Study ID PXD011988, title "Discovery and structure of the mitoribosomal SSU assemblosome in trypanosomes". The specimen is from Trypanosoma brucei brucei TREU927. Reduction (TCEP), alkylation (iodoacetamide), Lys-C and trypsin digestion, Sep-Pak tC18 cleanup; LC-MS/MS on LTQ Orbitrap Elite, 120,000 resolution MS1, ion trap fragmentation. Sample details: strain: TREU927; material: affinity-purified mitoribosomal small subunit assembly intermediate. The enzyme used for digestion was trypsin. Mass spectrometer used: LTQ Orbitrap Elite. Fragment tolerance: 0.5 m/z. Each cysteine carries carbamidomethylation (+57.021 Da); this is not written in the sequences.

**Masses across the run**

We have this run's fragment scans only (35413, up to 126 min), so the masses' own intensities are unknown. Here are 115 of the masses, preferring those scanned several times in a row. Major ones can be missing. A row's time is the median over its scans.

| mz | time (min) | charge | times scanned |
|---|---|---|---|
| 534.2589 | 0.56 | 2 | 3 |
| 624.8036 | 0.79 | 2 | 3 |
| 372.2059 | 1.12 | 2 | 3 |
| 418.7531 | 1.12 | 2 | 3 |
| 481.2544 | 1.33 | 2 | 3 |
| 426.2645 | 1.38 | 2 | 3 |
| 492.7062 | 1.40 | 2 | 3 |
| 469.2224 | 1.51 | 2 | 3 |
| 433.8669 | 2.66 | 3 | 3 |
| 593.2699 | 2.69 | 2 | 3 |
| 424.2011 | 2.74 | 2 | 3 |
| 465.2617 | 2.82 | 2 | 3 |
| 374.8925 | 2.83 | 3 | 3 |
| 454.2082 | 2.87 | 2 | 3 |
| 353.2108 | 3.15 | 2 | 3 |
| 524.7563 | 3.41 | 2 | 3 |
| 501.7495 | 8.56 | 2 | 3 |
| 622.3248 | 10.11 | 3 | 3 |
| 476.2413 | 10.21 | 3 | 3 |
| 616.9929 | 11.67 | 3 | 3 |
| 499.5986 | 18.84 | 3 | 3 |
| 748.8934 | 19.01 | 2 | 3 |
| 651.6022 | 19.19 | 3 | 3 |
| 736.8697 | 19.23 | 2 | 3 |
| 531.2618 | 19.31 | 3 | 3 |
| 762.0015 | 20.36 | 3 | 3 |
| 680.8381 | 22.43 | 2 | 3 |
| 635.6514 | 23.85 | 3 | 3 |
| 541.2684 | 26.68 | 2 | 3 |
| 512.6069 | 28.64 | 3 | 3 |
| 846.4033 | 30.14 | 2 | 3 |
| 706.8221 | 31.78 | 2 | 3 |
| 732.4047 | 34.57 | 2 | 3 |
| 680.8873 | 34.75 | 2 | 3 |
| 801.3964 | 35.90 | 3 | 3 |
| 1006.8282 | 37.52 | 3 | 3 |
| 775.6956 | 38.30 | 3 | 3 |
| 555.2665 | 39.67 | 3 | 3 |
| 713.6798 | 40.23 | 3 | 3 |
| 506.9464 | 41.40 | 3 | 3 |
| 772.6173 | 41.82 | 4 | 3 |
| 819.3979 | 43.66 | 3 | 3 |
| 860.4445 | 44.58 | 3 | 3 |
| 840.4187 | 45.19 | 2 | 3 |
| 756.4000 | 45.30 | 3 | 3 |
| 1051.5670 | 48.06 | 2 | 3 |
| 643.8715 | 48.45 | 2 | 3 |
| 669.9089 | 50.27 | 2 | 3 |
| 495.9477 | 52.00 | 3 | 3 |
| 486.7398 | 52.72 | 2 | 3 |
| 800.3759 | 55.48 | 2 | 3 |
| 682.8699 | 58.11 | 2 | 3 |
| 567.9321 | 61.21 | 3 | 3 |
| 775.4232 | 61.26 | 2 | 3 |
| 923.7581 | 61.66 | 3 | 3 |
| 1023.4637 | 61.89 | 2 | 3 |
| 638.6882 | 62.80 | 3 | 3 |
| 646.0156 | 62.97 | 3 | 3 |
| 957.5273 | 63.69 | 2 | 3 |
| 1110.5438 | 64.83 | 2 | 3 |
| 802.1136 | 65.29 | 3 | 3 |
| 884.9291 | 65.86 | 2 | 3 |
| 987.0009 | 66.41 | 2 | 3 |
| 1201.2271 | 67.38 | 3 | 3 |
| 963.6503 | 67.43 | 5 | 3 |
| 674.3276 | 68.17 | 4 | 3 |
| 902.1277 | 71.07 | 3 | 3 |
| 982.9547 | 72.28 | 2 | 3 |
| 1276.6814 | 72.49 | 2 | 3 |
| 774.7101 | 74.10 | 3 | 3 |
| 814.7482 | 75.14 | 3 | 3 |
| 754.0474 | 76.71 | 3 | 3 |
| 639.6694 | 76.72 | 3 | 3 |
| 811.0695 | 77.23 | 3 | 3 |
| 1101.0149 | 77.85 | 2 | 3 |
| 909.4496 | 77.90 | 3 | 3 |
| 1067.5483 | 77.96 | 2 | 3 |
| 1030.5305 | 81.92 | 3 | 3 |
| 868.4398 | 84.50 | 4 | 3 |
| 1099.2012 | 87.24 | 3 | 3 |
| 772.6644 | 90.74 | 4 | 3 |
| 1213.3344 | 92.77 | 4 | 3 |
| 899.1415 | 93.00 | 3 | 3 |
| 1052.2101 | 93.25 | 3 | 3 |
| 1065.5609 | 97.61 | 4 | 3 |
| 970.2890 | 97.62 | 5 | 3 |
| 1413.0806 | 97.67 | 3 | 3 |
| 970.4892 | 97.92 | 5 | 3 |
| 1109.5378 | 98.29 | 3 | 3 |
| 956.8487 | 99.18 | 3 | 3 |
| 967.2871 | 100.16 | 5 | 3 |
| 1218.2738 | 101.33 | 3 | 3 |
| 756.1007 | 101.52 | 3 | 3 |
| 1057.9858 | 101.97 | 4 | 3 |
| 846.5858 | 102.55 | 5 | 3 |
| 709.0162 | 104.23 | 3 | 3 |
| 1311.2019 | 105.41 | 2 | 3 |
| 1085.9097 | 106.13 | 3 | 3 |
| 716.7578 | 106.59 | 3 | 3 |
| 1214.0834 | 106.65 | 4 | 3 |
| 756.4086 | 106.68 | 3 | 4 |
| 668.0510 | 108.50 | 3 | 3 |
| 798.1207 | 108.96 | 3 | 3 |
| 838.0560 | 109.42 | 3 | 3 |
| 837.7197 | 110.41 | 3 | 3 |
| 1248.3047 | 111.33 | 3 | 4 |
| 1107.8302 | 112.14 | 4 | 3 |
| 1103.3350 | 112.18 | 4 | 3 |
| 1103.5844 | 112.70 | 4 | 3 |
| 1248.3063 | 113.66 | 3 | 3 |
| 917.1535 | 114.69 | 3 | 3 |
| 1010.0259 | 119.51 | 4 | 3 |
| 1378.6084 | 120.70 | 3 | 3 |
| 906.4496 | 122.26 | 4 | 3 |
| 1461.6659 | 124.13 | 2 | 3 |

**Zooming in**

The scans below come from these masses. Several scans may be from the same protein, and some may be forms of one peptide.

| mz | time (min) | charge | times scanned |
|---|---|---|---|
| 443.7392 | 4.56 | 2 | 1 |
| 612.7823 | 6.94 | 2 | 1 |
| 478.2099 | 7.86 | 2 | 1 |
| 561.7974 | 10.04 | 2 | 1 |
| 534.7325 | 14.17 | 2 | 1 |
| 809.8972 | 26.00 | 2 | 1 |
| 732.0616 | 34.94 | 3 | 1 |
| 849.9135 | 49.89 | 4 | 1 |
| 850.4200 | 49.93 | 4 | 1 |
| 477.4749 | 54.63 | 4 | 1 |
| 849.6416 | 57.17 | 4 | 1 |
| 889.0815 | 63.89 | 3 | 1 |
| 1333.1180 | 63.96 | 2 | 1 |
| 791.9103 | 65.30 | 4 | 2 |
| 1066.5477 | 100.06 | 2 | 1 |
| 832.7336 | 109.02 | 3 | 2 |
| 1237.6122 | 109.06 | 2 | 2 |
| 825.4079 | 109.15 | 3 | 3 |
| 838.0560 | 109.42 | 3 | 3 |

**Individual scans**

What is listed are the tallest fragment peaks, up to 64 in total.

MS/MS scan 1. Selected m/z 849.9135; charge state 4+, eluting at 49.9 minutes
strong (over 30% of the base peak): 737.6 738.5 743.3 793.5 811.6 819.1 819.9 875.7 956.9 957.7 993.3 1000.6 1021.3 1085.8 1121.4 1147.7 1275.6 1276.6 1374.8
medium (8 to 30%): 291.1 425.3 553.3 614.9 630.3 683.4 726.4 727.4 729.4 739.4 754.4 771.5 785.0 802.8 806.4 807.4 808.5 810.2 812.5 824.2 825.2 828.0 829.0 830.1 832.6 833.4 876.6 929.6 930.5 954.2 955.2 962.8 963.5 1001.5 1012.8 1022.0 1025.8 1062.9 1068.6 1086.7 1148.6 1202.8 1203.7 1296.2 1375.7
Peaks accounted for: 811.6 y8+, 737.6 y13++, 819.1 y14++ +Y, 875.7 y15++ +L, 956.9 y16++ +Y, 1021.3 y17++ +Q, 1085.8 y18++ +E, 1121.4 y19++ +A, 1202.8 y20++ +Y, 1025.8 y26+++, 807.4 b8+, 743.3 b13++, 824.2 b14++ +Y, 962.8 b16++ +LY, 553.3 y5-NH3+, 808.5 b8+ isotope, 812.5 y8+ isotope
Candidate peptides: {"GHQVDGNVWYAEQYLYPNHWQPGSGLRPK": "very strong"}

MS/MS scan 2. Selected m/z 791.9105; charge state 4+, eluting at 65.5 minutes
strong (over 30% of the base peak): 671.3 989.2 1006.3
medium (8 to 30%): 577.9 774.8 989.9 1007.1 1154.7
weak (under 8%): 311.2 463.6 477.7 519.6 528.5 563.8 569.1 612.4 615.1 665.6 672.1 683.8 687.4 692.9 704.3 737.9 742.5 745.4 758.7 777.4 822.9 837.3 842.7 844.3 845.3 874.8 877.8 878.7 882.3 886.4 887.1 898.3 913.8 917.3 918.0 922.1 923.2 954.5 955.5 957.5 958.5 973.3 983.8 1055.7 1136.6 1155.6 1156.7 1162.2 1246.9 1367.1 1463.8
Peaks accounted for: 758.7 y14++, 922.1 y17++ +AQQ, 1006.3 y19++ +PA, 671.3 y19+++, 704.3 y20+++ +V, 774.8 y22+++ +PN, 917.3 y26+++, 989.2 y28+++ +TD, 844.3 b8+, 528.5 b10++ +PN, 1154.7 b11+ +V, 577.9 b11++, 877.8 y16-H2O++, 845.3 b8+ isotope, 1155.6 b11+ isotope
Candidate peptides: {"TVTDGDRVPNVPAAQQMEQLAFLAHAAVSK": "very strong"}

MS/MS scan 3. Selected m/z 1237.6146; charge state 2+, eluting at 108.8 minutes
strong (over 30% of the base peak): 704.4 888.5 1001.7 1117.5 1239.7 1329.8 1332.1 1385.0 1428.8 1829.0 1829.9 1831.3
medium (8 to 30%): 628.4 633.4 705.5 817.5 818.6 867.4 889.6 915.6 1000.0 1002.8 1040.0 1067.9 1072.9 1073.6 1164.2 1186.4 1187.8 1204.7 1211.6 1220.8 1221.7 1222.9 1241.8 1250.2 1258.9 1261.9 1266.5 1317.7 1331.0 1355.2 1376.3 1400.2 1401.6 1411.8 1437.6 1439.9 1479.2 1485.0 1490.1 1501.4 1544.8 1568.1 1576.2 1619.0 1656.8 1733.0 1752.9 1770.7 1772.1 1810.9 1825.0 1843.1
Peaks accounted for: 633.4 y5+, 704.4 y6+ +A, 817.5 y7+ +L, 888.5 y8+ +A, 1001.7 y9+ +L, 1187.8 y11+ +DA, 1258.9 y12+ +A, 1329.8 y13+ +A, 1829.0 y17+, 628.4 b6-H2O+, 1752.9 b17-H2O+, 705.5 y6+ isotope, 889.6 y8+ isotope, 1002.8 y9+ isotope, 1331.0 y13+ isotope, 1829.9 y17+ isotope
Candidate peptides: {"AAVMSWPLCEAADALALAEDLTR": "strong"}

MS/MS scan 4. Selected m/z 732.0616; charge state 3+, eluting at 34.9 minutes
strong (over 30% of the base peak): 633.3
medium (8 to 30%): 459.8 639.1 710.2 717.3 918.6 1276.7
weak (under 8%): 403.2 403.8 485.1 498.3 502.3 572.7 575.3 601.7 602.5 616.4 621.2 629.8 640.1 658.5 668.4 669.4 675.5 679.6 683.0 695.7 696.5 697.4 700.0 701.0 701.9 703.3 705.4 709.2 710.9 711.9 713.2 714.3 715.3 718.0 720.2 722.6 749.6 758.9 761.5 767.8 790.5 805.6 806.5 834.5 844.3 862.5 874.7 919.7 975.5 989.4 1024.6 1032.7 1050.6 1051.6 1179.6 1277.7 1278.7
Peaks accounted for: 761.5 y7+, 1050.6 y10+ +STT, 1179.6 y11+ +E, 1276.7 y12+ +P, 639.1 y12++, 695.7 y13++ +L, 668.4 b6+, 805.6 b7+ +H, 918.6 b8+ +L, 459.8 b8++, 717.3 b13++, 669.4 b6+ isotope, 919.7 b8+ isotope, 1051.6 y10+ isotope, 1277.7 y12+ isotope
Candidate peptides: {"RPLSTLHLPESTTTIVDDAK": "very strong"}

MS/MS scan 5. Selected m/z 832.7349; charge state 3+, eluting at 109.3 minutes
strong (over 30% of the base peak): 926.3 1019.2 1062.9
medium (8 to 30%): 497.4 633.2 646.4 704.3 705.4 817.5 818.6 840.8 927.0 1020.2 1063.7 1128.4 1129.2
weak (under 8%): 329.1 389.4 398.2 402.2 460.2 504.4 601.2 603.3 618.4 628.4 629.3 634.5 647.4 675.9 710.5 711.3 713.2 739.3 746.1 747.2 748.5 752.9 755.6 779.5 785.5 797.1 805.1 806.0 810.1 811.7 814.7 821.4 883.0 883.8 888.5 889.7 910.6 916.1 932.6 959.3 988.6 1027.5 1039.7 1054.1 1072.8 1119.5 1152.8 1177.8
Compared with scan 3, the neutral mass is about 21.97 Da heavier. Recurring here: scan 3's y5+, y6+, y7+ and y8+.
Peaks accounted for: 389.4 y3+ +LTR, 504.4 y4+ +D, 633.2 y5+ +E, 704.3 y6+ +A, 817.5 y7+ +L, 888.5 y8+ +A, 926.3 y17++, 1019.2 y18++ +W, 1062.9 y19++ +S, 1128.4 y20++ +M, 1177.8 y21++ +V, 460.2 b5+, 840.8 b16++, 628.4 b6-H2O+, 646.4 b6+ or b12-H2O++, 705.4 y6+ isotope, 818.6 y7+ isotope, 889.7 y8+ isotope
Candidate peptides: {"AAVMSWPLCEAADALALAEDLTR, carrying a sodium ion in place of a proton (+21.982 Da) at an undetermined site": "strong"}

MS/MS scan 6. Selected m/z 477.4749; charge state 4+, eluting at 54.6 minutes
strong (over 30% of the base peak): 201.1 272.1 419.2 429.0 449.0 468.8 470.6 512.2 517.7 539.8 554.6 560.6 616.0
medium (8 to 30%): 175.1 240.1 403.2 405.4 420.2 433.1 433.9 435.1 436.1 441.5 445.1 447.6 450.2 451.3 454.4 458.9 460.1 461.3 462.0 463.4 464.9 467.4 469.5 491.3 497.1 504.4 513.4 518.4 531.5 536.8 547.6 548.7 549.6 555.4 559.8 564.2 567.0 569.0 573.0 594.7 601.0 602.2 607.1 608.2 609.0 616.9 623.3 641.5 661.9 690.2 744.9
Peaks accounted for: no assignments
Candidate peptides: no reliable match

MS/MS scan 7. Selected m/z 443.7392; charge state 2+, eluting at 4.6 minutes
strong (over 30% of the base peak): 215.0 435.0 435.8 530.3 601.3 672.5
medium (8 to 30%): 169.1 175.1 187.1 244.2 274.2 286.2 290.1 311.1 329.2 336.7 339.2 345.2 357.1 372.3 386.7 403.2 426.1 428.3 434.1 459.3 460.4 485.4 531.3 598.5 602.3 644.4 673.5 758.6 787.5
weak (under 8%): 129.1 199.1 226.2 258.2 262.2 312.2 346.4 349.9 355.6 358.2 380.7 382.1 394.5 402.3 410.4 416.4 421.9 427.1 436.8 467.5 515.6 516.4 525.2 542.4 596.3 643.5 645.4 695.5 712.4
Peaks accounted for: 175.1 y1+ +R, 274.2 y2+ +V, 345.2 y3+ +A, 459.3 y4+ +N, 530.3 y5+ +A, 601.3 y6+ +A, 672.5 y7+ +A, 336.7 y7++, 787.5 y8+ +D, 215.0 b2+ +VD, 286.2 b3+ +A, 357.1 b4+ +A, 428.3 b5+ +A, 542.4 b6+ +N, 712.4 b8+ +AV, 339.2 b4-H2O+, 525.2 b6-NH3+, 596.3 b7-NH3+, 187.1 a2+, 258.2 a3+, 329.2 a4+, 435.0 parent-H2O++, 358.2 b4+ isotope, 460.4 y4+ isotope, 531.3 y5+ isotope, 602.3 y6+ isotope, 673.5 y7+ isotope
Candidate peptides: {"VDAAANAVR": "very strong"}

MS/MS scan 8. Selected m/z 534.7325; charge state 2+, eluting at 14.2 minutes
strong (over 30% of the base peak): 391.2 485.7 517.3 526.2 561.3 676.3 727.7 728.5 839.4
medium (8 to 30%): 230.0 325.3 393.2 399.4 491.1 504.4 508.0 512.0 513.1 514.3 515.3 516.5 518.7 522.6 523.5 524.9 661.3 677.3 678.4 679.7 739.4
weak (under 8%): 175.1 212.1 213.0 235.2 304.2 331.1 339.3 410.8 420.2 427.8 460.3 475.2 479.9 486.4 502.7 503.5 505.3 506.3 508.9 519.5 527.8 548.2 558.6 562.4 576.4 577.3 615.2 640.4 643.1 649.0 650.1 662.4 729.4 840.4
Peaks accounted for: 175.1 y1+ +R, 304.2 y2+ +E, 391.2 y3+ +S, 504.4 y4+ +L, 561.3 y5+ +G, 676.3 y6+ +D, 839.4 y7+ +Y, 230.0 b2+ +DN, 393.2 b3+ +Y, 508.0 b4+ +D, 212.1 b2-H2O+, 213.0 b2-NH3+, 491.1 b4-NH3+, 548.2 b5-NH3+, 661.3 b6-NH3+, 505.3 y4+ isotope, 508.9 b4+ isotope, 562.4 y5+ isotope, 662.4 b6-NH3+ isotope, 677.3 y6+ isotope, 840.4 y7+ isotope
Candidate peptides: {"DNYDGLSER": "very strong"}

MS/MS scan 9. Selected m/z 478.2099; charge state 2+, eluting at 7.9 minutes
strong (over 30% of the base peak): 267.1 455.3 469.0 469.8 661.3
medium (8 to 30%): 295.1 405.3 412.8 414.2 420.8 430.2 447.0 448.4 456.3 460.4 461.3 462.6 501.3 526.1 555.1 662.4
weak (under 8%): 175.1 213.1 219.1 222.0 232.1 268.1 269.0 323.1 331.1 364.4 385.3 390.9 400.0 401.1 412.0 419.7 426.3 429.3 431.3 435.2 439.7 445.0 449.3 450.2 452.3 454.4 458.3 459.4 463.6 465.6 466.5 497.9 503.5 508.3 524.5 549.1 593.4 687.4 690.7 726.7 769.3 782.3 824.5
Peaks accounted for: 175.1 y1+ +R, 232.1 y2+ +G, 430.2 y4+ +PT, 501.3 y5+ +A, 661.3 y6+ +C, 412.8 y7++ +Y, 295.1 b2+ +MY, 455.3 b3+ +C, 526.1 b4+ +A, 267.1 a2+, 469.0 parent-H2O++, 431.3 y4+ isotope, 456.3 b3+ isotope, 662.4 y6+ isotope
Candidate peptides: {"MYCAPTGR": "very strong"}

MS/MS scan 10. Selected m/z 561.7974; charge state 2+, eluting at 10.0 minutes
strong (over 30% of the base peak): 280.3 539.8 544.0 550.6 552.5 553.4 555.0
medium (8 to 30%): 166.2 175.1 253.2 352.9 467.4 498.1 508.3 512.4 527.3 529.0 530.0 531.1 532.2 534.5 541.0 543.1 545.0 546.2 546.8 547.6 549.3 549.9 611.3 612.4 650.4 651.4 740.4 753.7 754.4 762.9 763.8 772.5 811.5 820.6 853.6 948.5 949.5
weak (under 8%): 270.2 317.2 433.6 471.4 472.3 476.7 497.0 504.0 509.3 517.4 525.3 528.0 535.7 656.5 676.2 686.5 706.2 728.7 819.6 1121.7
Peaks accounted for: 175.1 y1+ +R, 611.3 y5+, 740.4 y6+ +E, 853.6 y7+ +I, 270.2 b2+ +IR, 512.4 b4+ +IE, 656.5 b6+ +SG, 819.6 b7+ +Y, 948.5 b8+ +E, 253.2 b2-NH3+, 552.5 parent-H2O++, 612.4 y5+ isotope, 949.5 b8+ isotope
Candidate peptides: {"IRIESGYER": "strong"}

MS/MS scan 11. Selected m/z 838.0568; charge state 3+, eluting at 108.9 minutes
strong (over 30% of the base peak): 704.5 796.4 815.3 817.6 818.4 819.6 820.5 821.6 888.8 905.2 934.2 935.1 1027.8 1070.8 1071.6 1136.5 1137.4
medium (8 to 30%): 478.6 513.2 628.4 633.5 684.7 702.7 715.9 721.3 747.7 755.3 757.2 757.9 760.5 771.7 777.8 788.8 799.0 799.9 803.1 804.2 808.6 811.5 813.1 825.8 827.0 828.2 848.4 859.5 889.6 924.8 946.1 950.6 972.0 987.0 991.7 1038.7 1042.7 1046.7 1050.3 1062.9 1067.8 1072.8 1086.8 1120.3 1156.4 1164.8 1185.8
Peaks accounted for: 633.5 y5+, 704.5 y6+ +A, 817.6 y7+ +L, 888.8 y8+ +A, 684.7 y13++, 934.2 y17++, 1070.8 y19++ +SW, 1136.5 y20++ +M, 1185.8 y21++ +V, 813.1 b15++, 848.4 b16++ +A, 905.2 b17++ +L, 628.4 b6-H2O+, 818.4 y7+ isotope, 889.6 y8+ isotope
Candidate peptides: {"AAVMSWPLCEAADALALAEDLTR + a calcium ion in place of two protons (+37.947 Da) (site open)": "weak"}

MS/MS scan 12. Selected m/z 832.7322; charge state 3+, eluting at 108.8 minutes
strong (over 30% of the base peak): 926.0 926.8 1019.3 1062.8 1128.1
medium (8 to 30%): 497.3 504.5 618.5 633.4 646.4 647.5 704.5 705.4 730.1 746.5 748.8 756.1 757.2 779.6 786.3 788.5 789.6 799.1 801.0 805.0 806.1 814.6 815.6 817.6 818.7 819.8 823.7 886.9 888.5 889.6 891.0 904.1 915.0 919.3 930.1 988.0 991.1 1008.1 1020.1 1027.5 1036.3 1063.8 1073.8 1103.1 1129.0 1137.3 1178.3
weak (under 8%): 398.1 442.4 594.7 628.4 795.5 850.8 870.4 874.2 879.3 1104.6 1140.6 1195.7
Peaks accounted for: 504.5 y4+, 633.4 y5+ +E, 704.5 y6+ +A, 817.6 y7+ +L, 888.5 y8+ +A, 594.7 y11++ +DAL, 926.0 y17++, 1019.3 y18++ +W, 1062.8 y19++ +S, 1128.1 y20++ +M, 646.4 b6+, 805.0 b15++, 442.4 b5-H2O+, 628.4 b6-H2O+, 988.0 b19-H2O++, 647.5 b6+ isotope, 705.4 y6+ isotope, 818.7 y7+ isotope, 889.6 y8+ isotope
Candidate peptides: {"AAVMSWPLCEAADALALAEDLTR and a sodium ion in place of a proton (+21.982 Da), position not fixed by the fragments": "weak"}

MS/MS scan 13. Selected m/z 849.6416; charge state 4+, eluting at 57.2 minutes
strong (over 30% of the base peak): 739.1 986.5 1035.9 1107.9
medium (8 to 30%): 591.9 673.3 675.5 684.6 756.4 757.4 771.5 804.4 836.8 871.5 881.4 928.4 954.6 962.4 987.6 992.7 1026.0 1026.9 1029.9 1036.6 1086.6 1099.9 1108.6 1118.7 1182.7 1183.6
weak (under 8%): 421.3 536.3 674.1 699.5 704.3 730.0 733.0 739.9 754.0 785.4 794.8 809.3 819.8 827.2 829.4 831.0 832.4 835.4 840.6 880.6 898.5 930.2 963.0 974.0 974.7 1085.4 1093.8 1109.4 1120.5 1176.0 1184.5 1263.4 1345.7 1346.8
Peaks accounted for: no assignments
Candidate peptides: unknown

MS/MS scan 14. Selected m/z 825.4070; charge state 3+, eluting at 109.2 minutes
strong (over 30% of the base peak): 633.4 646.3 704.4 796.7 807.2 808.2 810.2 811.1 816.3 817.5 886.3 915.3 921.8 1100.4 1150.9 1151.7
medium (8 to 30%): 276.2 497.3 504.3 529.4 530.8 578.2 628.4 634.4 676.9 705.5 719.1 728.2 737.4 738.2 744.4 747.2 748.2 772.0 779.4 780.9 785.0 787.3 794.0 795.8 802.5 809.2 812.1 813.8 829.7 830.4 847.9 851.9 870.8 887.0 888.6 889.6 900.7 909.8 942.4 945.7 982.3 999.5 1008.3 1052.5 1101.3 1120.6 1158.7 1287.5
The same neutral mass as scan 3, at another charge and at about the same time. Shared peaks include scan 3's y5+, y6+, y7+ and y8+.
Peaks accounted for: 276.2 y2+ +TR, 504.3 y4+ +DL, 633.4 y5+ +E, 704.4 y6+ +A, 817.5 y7+ +L, 888.6 y8+ +A, 810.2 y15++, 915.3 y17++ +PL, 1008.3 y18++ +W, 646.3 b6+, 1287.5 b12+, 737.4 b14++ +DA, 794.0 b15++ +L, 829.7 b16++ +A, 886.3 b17++ +L, 921.8 b18++ +A, 1100.4 b21++ +EDL, 1150.9 b22++ +T, 628.4 b6-H2O+, 785.0 b15-H2O++, 634.4 y5+ isotope, 705.5 y6+ isotope
Candidate peptides: {"AAVMSWPLCEAADALALAEDLTR": "strong"}

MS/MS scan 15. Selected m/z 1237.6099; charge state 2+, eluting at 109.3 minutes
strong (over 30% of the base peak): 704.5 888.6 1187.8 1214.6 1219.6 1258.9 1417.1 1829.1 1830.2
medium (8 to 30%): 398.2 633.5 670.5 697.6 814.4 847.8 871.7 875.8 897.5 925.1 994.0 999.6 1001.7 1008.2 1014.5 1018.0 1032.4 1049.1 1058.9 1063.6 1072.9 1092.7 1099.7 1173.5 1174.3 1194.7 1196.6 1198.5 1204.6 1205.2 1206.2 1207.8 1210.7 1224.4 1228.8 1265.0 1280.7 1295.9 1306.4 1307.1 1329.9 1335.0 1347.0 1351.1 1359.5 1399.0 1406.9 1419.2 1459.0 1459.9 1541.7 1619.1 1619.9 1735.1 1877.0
Same neutral mass as scan 14, at another charge and at about the same time. Shared peaks include scan 14's y5+, y6+, y8+ and y18++.
Peaks accounted for: 633.5 y5+, 704.5 y6+ +A, 888.6 y8+ +AL, 1001.7 y9+ +L, 1072.9 y10+ +A, 1187.8 y11+ +D, 1258.9 y12+ +A, 1329.9 y13+ +A, 1459.0 y14+ +E, 1619.1 y15+ +C, 1829.1 y17+ +PL, 1008.2 y18++ +W, 871.7 y8-NH3+, 1228.8 parent-H2O++, 1459.9 y14+ isotope, 1619.9 y15+ isotope, 1830.2 y17+ isotope
Candidate peptides: {"AAVMSWPLCEAADALALAEDLTR": "very strong"}

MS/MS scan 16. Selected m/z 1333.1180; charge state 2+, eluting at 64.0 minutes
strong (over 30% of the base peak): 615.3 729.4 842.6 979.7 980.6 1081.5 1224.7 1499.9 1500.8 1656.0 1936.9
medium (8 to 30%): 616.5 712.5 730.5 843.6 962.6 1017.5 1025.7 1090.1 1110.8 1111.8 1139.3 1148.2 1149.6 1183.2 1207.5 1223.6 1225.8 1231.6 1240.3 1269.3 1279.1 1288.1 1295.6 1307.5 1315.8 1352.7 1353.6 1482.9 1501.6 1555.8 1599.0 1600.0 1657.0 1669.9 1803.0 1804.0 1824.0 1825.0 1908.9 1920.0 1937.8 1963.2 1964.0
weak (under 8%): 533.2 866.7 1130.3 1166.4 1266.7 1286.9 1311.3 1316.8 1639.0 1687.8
Peaks accounted for: 615.3 y5+, 729.4 y6+ +N, 842.6 y7+ +I, 979.7 y8+ +H, 1110.8 y9+ +M, 1224.7 y10+ +N, 1352.7 y11+ +Q, 1499.9 y12+ +F, 1599.0 y13+ +V, 1656.0 y14+ +G, 1803.0 y15+ +F, 1963.2 y16+ +C, 1025.7 y17++ +S, 1090.1 y18++ +E, 1183.2 y20++ +AD, 1240.3 y21++ +N, 1166.4 b11+, 1555.8 b14+ +FQN, 1936.9 b17+ +MHI, 712.5 y6-NH3+, 962.6 y8-NH3+, 1639.0 y14-NH3+, 1295.6 b12-H2O+, 1920.0 b17-NH3+, 1908.9 a17+, 730.5 y6+ isotope, 843.6 y7+ isotope, 980.6 y8+ isotope, 1225.8 y10+ isotope, 1353.6 y11+ isotope, 1500.8 y12+ isotope, 1600.0 y13+ isotope, 1657.0 y14+ isotope, 1804.0 y15+ isotope, 1937.8 b17+ isotope, 1964.0 y16+ isotope
Candidate peptides: {"SVNADESCFGVFQNMHINPFPVR": "very strong"}

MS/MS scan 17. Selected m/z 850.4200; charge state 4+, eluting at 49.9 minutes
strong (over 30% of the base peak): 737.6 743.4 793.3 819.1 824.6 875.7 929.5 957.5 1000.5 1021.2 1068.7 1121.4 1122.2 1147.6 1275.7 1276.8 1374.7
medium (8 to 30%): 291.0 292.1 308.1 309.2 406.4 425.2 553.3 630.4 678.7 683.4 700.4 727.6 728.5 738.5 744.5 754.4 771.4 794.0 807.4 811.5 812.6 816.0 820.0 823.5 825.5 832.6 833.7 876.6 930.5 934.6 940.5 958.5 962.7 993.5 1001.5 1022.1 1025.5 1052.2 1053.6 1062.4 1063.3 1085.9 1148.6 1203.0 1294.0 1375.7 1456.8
Peaks accounted for: 811.5 y8+, 406.4 y8++, 957.5 y16++, 1085.9 y18++ +EQ, 1121.4 y19++ +A, 1203.0 y20++ +Y, 807.4 b8+, 993.5 b9+ +W, 824.6 b14++, 1294.0 b21++, 1000.5 b26+++, 553.3 y5-NH3+, 962.7 b16++ or b25+++, 1068.7 b18++ or y27+++, 812.6 y8+ isotope
Candidate peptides: {"GHQVDGNVWYAEQYLYPN[+0.9840]HWQPGSGLRPK at M+1": "weak", "GHQVDGNVWYAEQYLYPNHWQ[+0.9840]PGSGLRPK at M+1": "very weak", "GHQVDGNVWYAEQYLYPNHWQPGSGLRPK at M+2": "very weak", "GHQVDGNVWYAEQ[+0.9840]YLYPNHWQPGSGLRPK at M+1": "very weak"}
The 1 Da shift has two readings: isotope or deamidation.

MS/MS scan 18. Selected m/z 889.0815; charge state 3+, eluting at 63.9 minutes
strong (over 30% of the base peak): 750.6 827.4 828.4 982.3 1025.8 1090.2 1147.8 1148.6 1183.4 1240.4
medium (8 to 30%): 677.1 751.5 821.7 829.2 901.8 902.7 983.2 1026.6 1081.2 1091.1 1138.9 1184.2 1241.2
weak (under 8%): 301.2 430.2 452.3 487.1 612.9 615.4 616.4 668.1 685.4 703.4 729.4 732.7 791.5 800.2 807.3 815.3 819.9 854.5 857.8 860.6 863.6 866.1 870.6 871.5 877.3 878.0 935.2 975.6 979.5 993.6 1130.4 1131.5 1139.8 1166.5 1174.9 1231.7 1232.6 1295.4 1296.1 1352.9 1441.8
The same neutral mass as scan 16, in a different charge state and at about the same time. The peaks in common include that scan's b11+, y5+, y6+, y8+, y17++, y18++, y20++ and y21++.
Peaks accounted for: 615.4 y5+, 729.4 y6+ +N, 979.5 y8+ +HI, 612.9 y10++ +NM, 677.1 y11++ +Q, 750.6 y12++ +F, 800.2 y13++ +V, 901.8 y15++ +FG, 982.3 y16++ +C, 1025.8 y17++ +S, 1090.2 y18++ +E, 1147.8 y19++ +D, 1183.4 y20++ +A, 1240.4 y21++ +N, 827.4 y21+++, 301.2 b3+ +SVN, 487.1 b5+ +AD, 703.4 b7+ +ES, 1166.5 b11+, 1441.8 b13+ +FQ, 1081.2 y18-H2O++
Candidate peptides: {"SVNADESCFGVFQNMHINPFPVR": "very strong"}

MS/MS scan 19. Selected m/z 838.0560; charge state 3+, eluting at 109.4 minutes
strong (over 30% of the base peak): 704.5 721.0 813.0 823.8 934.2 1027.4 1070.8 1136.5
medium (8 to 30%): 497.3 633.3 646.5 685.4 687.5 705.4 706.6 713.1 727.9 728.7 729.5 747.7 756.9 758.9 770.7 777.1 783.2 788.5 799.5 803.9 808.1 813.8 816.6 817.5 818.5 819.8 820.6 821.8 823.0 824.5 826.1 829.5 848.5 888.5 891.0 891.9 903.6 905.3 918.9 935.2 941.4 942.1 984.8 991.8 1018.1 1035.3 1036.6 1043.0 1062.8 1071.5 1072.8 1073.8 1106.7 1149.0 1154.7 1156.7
Peaks accounted for: 633.3 y5+, 704.5 y6+ +A, 817.5 y7+ +L, 888.5 y8+ +A, 1072.8 y10+ +AL, 934.2 y17++, 1027.4 y18++ +W, 1070.8 y19++ +S, 1136.5 y20++ +M, 646.5 b6+, 721.0 b13++, 813.0 b15++ +AL, 848.5 b16++ +A, 1062.8 b20++, 799.5 y7-H2O+, 705.4 y6+ isotope, 1073.8 y10+ isotope
Candidate peptides: {"AAVMSWPLCEAADALALAEDLTR plus a calcium ion in place of two protons (+37.947 Da), site not determined": "weak"}

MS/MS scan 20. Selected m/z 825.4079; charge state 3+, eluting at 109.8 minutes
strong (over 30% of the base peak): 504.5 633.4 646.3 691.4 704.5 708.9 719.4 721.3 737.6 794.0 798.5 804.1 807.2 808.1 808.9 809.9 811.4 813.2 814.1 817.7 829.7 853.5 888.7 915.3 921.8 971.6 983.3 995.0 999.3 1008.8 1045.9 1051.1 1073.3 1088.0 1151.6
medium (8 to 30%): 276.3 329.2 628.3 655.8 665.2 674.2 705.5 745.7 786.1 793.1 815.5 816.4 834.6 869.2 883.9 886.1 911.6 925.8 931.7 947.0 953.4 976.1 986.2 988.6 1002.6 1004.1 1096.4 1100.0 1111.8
The same precursor as scan 14. Shared peaks include that scan's y2+, y4+, y5+, y6+, y7+, y8+, y15++ and y17++.
Peaks accounted for: 276.3 y2+ +TR, 504.5 y4+ +DL, 633.4 y5+ +E, 704.5 y6+ +A, 817.7 y7+ +L, 888.7 y8+ +A, 809.9 y15++, 915.3 y17++ +PL, 646.3 b6+, 737.6 b14++, 794.0 b15++ +L, 829.7 b16++ +A, 886.1 b17++ +L, 921.8 b18++ +A, 986.2 b19++ +E, 1100.0 b21++ +DL, 628.3 b6-H2O+, 988.6 a9+
Candidate peptides: {"AAVMSWPLCEAADALALAEDLTR": "strong"}

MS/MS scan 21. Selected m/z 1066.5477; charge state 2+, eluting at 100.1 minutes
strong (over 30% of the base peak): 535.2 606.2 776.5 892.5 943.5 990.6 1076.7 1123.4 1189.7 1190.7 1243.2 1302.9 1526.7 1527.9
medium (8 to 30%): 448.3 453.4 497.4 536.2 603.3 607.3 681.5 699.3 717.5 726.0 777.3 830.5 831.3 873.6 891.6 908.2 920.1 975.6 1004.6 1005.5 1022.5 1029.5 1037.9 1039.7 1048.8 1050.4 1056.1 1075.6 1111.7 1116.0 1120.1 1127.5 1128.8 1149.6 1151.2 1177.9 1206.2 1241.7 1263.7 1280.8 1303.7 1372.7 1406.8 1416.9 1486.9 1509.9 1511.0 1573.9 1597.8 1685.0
Peaks accounted for: 448.3 y4+, 535.2 y5+ +S, 606.2 y6+ +A, 776.5 y8+ +GI, 891.6 y9+ +D, 1004.6 y10+ +I, 1075.6 y11+ +A, 1189.7 y12+ +N, 1302.9 y13+ +L, 1486.9 y15+ +AL, 1573.9 y16+ +S, 717.5 b8+, 830.5 b9+ +L, 943.5 b10+ +L, 1128.8 b12+ +NA, 1241.7 b13+ +I, 1526.7 b16+ +DGI, 1597.8 b17+ +A, 1685.0 b18+ +S, 873.6 y9-H2O+, 699.3 b8-H2O+, 1039.7 b11-H2O+, 1111.7 b12-NH3+, 1509.9 b16-NH3+, 536.2 y5+ isotope, 1190.7 y12+ isotope, 1511.0 b16-NH3+ isotope, 1527.9 b16+ isotope
Candidate peptides: {"DSGVSLSALLNAIDGIASSEGR": "very strong"}

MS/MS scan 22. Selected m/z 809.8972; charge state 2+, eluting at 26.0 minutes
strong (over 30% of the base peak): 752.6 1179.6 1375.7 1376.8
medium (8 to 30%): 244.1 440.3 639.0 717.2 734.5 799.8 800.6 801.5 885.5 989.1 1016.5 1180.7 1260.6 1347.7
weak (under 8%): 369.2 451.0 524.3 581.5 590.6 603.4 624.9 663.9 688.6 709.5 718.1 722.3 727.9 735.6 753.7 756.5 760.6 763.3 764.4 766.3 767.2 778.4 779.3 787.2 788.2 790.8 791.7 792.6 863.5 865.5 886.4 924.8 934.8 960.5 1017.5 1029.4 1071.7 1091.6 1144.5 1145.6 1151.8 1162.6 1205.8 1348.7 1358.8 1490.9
Peaks accounted for: 440.3 y4+, 603.4 y5+ +Y, 734.5 y6+ +M, 863.5 y7+ +E, 1347.7 y11+, 752.6 y12++ +R, 756.5 b6+, 885.5 b7+ +E, 1016.5 b8+ +M, 1179.6 b9+ +Y, 639.0 b10++ +P, 1375.7 b11+ +V, 960.5 y8-NH3+, 1162.6 b9-NH3+, 1358.8 b11-NH3+, 244.1 a2+ or y2+, 800.6 parent-H2O++, 886.4 b7+ isotope, 1017.5 b8+ isotope, 1180.7 b9+ isotope, 1348.7 y11+ isotope, 1376.8 b11+ isotope
Candidate peptides: {"DREQLNEMYPVPK": "very strong"}

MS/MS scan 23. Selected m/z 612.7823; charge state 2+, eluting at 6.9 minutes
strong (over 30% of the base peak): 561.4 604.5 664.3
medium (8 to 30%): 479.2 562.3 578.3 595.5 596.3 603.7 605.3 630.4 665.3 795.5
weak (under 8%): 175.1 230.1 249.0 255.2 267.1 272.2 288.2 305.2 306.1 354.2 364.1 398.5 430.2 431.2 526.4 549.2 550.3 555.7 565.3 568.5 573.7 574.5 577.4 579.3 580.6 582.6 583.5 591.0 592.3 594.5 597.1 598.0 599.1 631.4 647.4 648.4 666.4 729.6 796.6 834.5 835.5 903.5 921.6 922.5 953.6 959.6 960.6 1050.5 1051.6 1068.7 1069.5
Relative to scan 8, the neutral mass is about 156.10 Da heavier. Shared peaks include scan 8's y1+ and y5+. Shifted by that mass: scan 8's b4+ to 664.3 (b5+ here).
Peaks accounted for: 175.1 y1+ +R, 561.4 y5+, 953.6 y8+ +NYD, 272.2 b2+ +RD, 664.3 b5+ +NYD, 834.5 b7+ +GL, 921.6 b8+ +S, 255.2 b2-NH3+, 647.4 b5-NH3+, 903.5 b8-H2O+, 603.7 parent-H2O++, 562.3 y5+ isotope, 648.4 b5-NH3+ isotope, 665.3 b5+ isotope, 835.5 b7+ isotope, 922.5 b8+ isotope
Candidate peptides: {"RDNYDGLSER": "very strong"}

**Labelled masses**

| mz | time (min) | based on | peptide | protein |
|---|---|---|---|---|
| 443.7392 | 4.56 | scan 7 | VDAAANAVR | Aminotransferase class I/classII large domain-containing protein (Q38BR5) |
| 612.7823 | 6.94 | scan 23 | RDNYDGLSER | Aminotransferase class I/classII large domain-containing protein (Q38BR5) |
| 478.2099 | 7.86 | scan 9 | MYCAPTGR | Cytochrome C oxidase assembly protein, putative (Q38BT4) |
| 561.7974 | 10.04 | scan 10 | IRIESGYER | Cytochrome C oxidase assembly protein, putative (Q38BT4) |
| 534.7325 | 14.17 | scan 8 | DNYDGLSER | Aminotransferase class I/classII large domain-containing protein (Q38BR5) |
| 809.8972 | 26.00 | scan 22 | DREQLNEMYPVPK | Cytochrome C oxidase assembly protein, putative (Q38BT4) |
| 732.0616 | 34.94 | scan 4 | RPLSTLHLPESTTTIVDDAK | ATP-dependent chaperone, putative (Q38A33) |
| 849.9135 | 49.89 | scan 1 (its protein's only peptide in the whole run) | GHQVDGNVWYAEQYLYPNHWQPGSGLRPK | Uncharacterized protein (Q38AE8) (rests on one peptide) |
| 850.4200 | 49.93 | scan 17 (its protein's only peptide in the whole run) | GHQVDGNVWYAEQYLYPN[+0.9840]HWQPGSGLRPK at M+1 (uncertain) | Uncharacterized protein (Q38AE8) (rests on one peptide) |
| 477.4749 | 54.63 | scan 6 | no label | - |
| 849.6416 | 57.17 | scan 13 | no label | - |
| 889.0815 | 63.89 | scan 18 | SVNADESCFGVFQNMHINPFPVR | Aminotransferase class I/classII large domain-containing protein (Q38BR5) |
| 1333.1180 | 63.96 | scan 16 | SVNADESCFGVFQNMHINPFPVR | Aminotransferase class I/classII large domain-containing protein (Q38BR5) |
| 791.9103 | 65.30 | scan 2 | TVTDGDRVPNVPAAQQMEQLAFLAHAAVSK | Aminotransferase class I/classII large domain-containing protein (Q38BR5) |
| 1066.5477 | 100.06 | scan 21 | DSGVSLSALLNAIDGIASSEGR | ATP-dependent chaperone, putative (Q38A33) |
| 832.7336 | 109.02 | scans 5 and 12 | AAVMSWPLCEAADALALAEDLTR, carrying a sodium ion in place of a proton (+21.982 Da) at an undetermined site | Aminotransferase class I/classII large domain-containing protein (Q38BR5) |
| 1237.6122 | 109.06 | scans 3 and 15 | AAVMSWPLCEAADALALAEDLTR | Aminotransferase class I/classII large domain-containing protein (Q38BR5) |
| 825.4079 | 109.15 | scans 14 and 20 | AAVMSWPLCEAADALALAEDLTR | Aminotransferase class I/classII large domain-containing protein (Q38BR5) |
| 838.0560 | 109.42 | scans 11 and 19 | AAVMSWPLCEAADALALAEDLTR and a calcium ion in place of two protons (+37.947 Da), position not fixed by the fragments (only a guess) | Aminotransferase class I/classII large domain-containing protein (Q38BR5), if the peptide is right |

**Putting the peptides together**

- Scans 2, 3, 5, 7, 8, 14, 15, 16, 18, 20 and 23: 6 peptides of Aminotransferase class I/classII large domain-containing protein (Tb10.70.4120, Q38BR5). These scans cover residues 24-46, 64-72, 120-152 and 239-268 of its 556 residues. Scans 11, 12 and 19 may belong here too.
- Scans 4 and 21: 2 peptides of ATP-dependent chaperone, putative (Tb10.6k15.0980, Q38A33). These scans cover residues 292-311 and 419-440 of its 532 residues.
- Scans 9, 10 and 22: 3 peptides of Cytochrome C oxidase assembly protein, putative (Tb10.70.4380, Q38BT4). These scans cover residues 25-33, 69-76 and 90-102 of its 232 residues.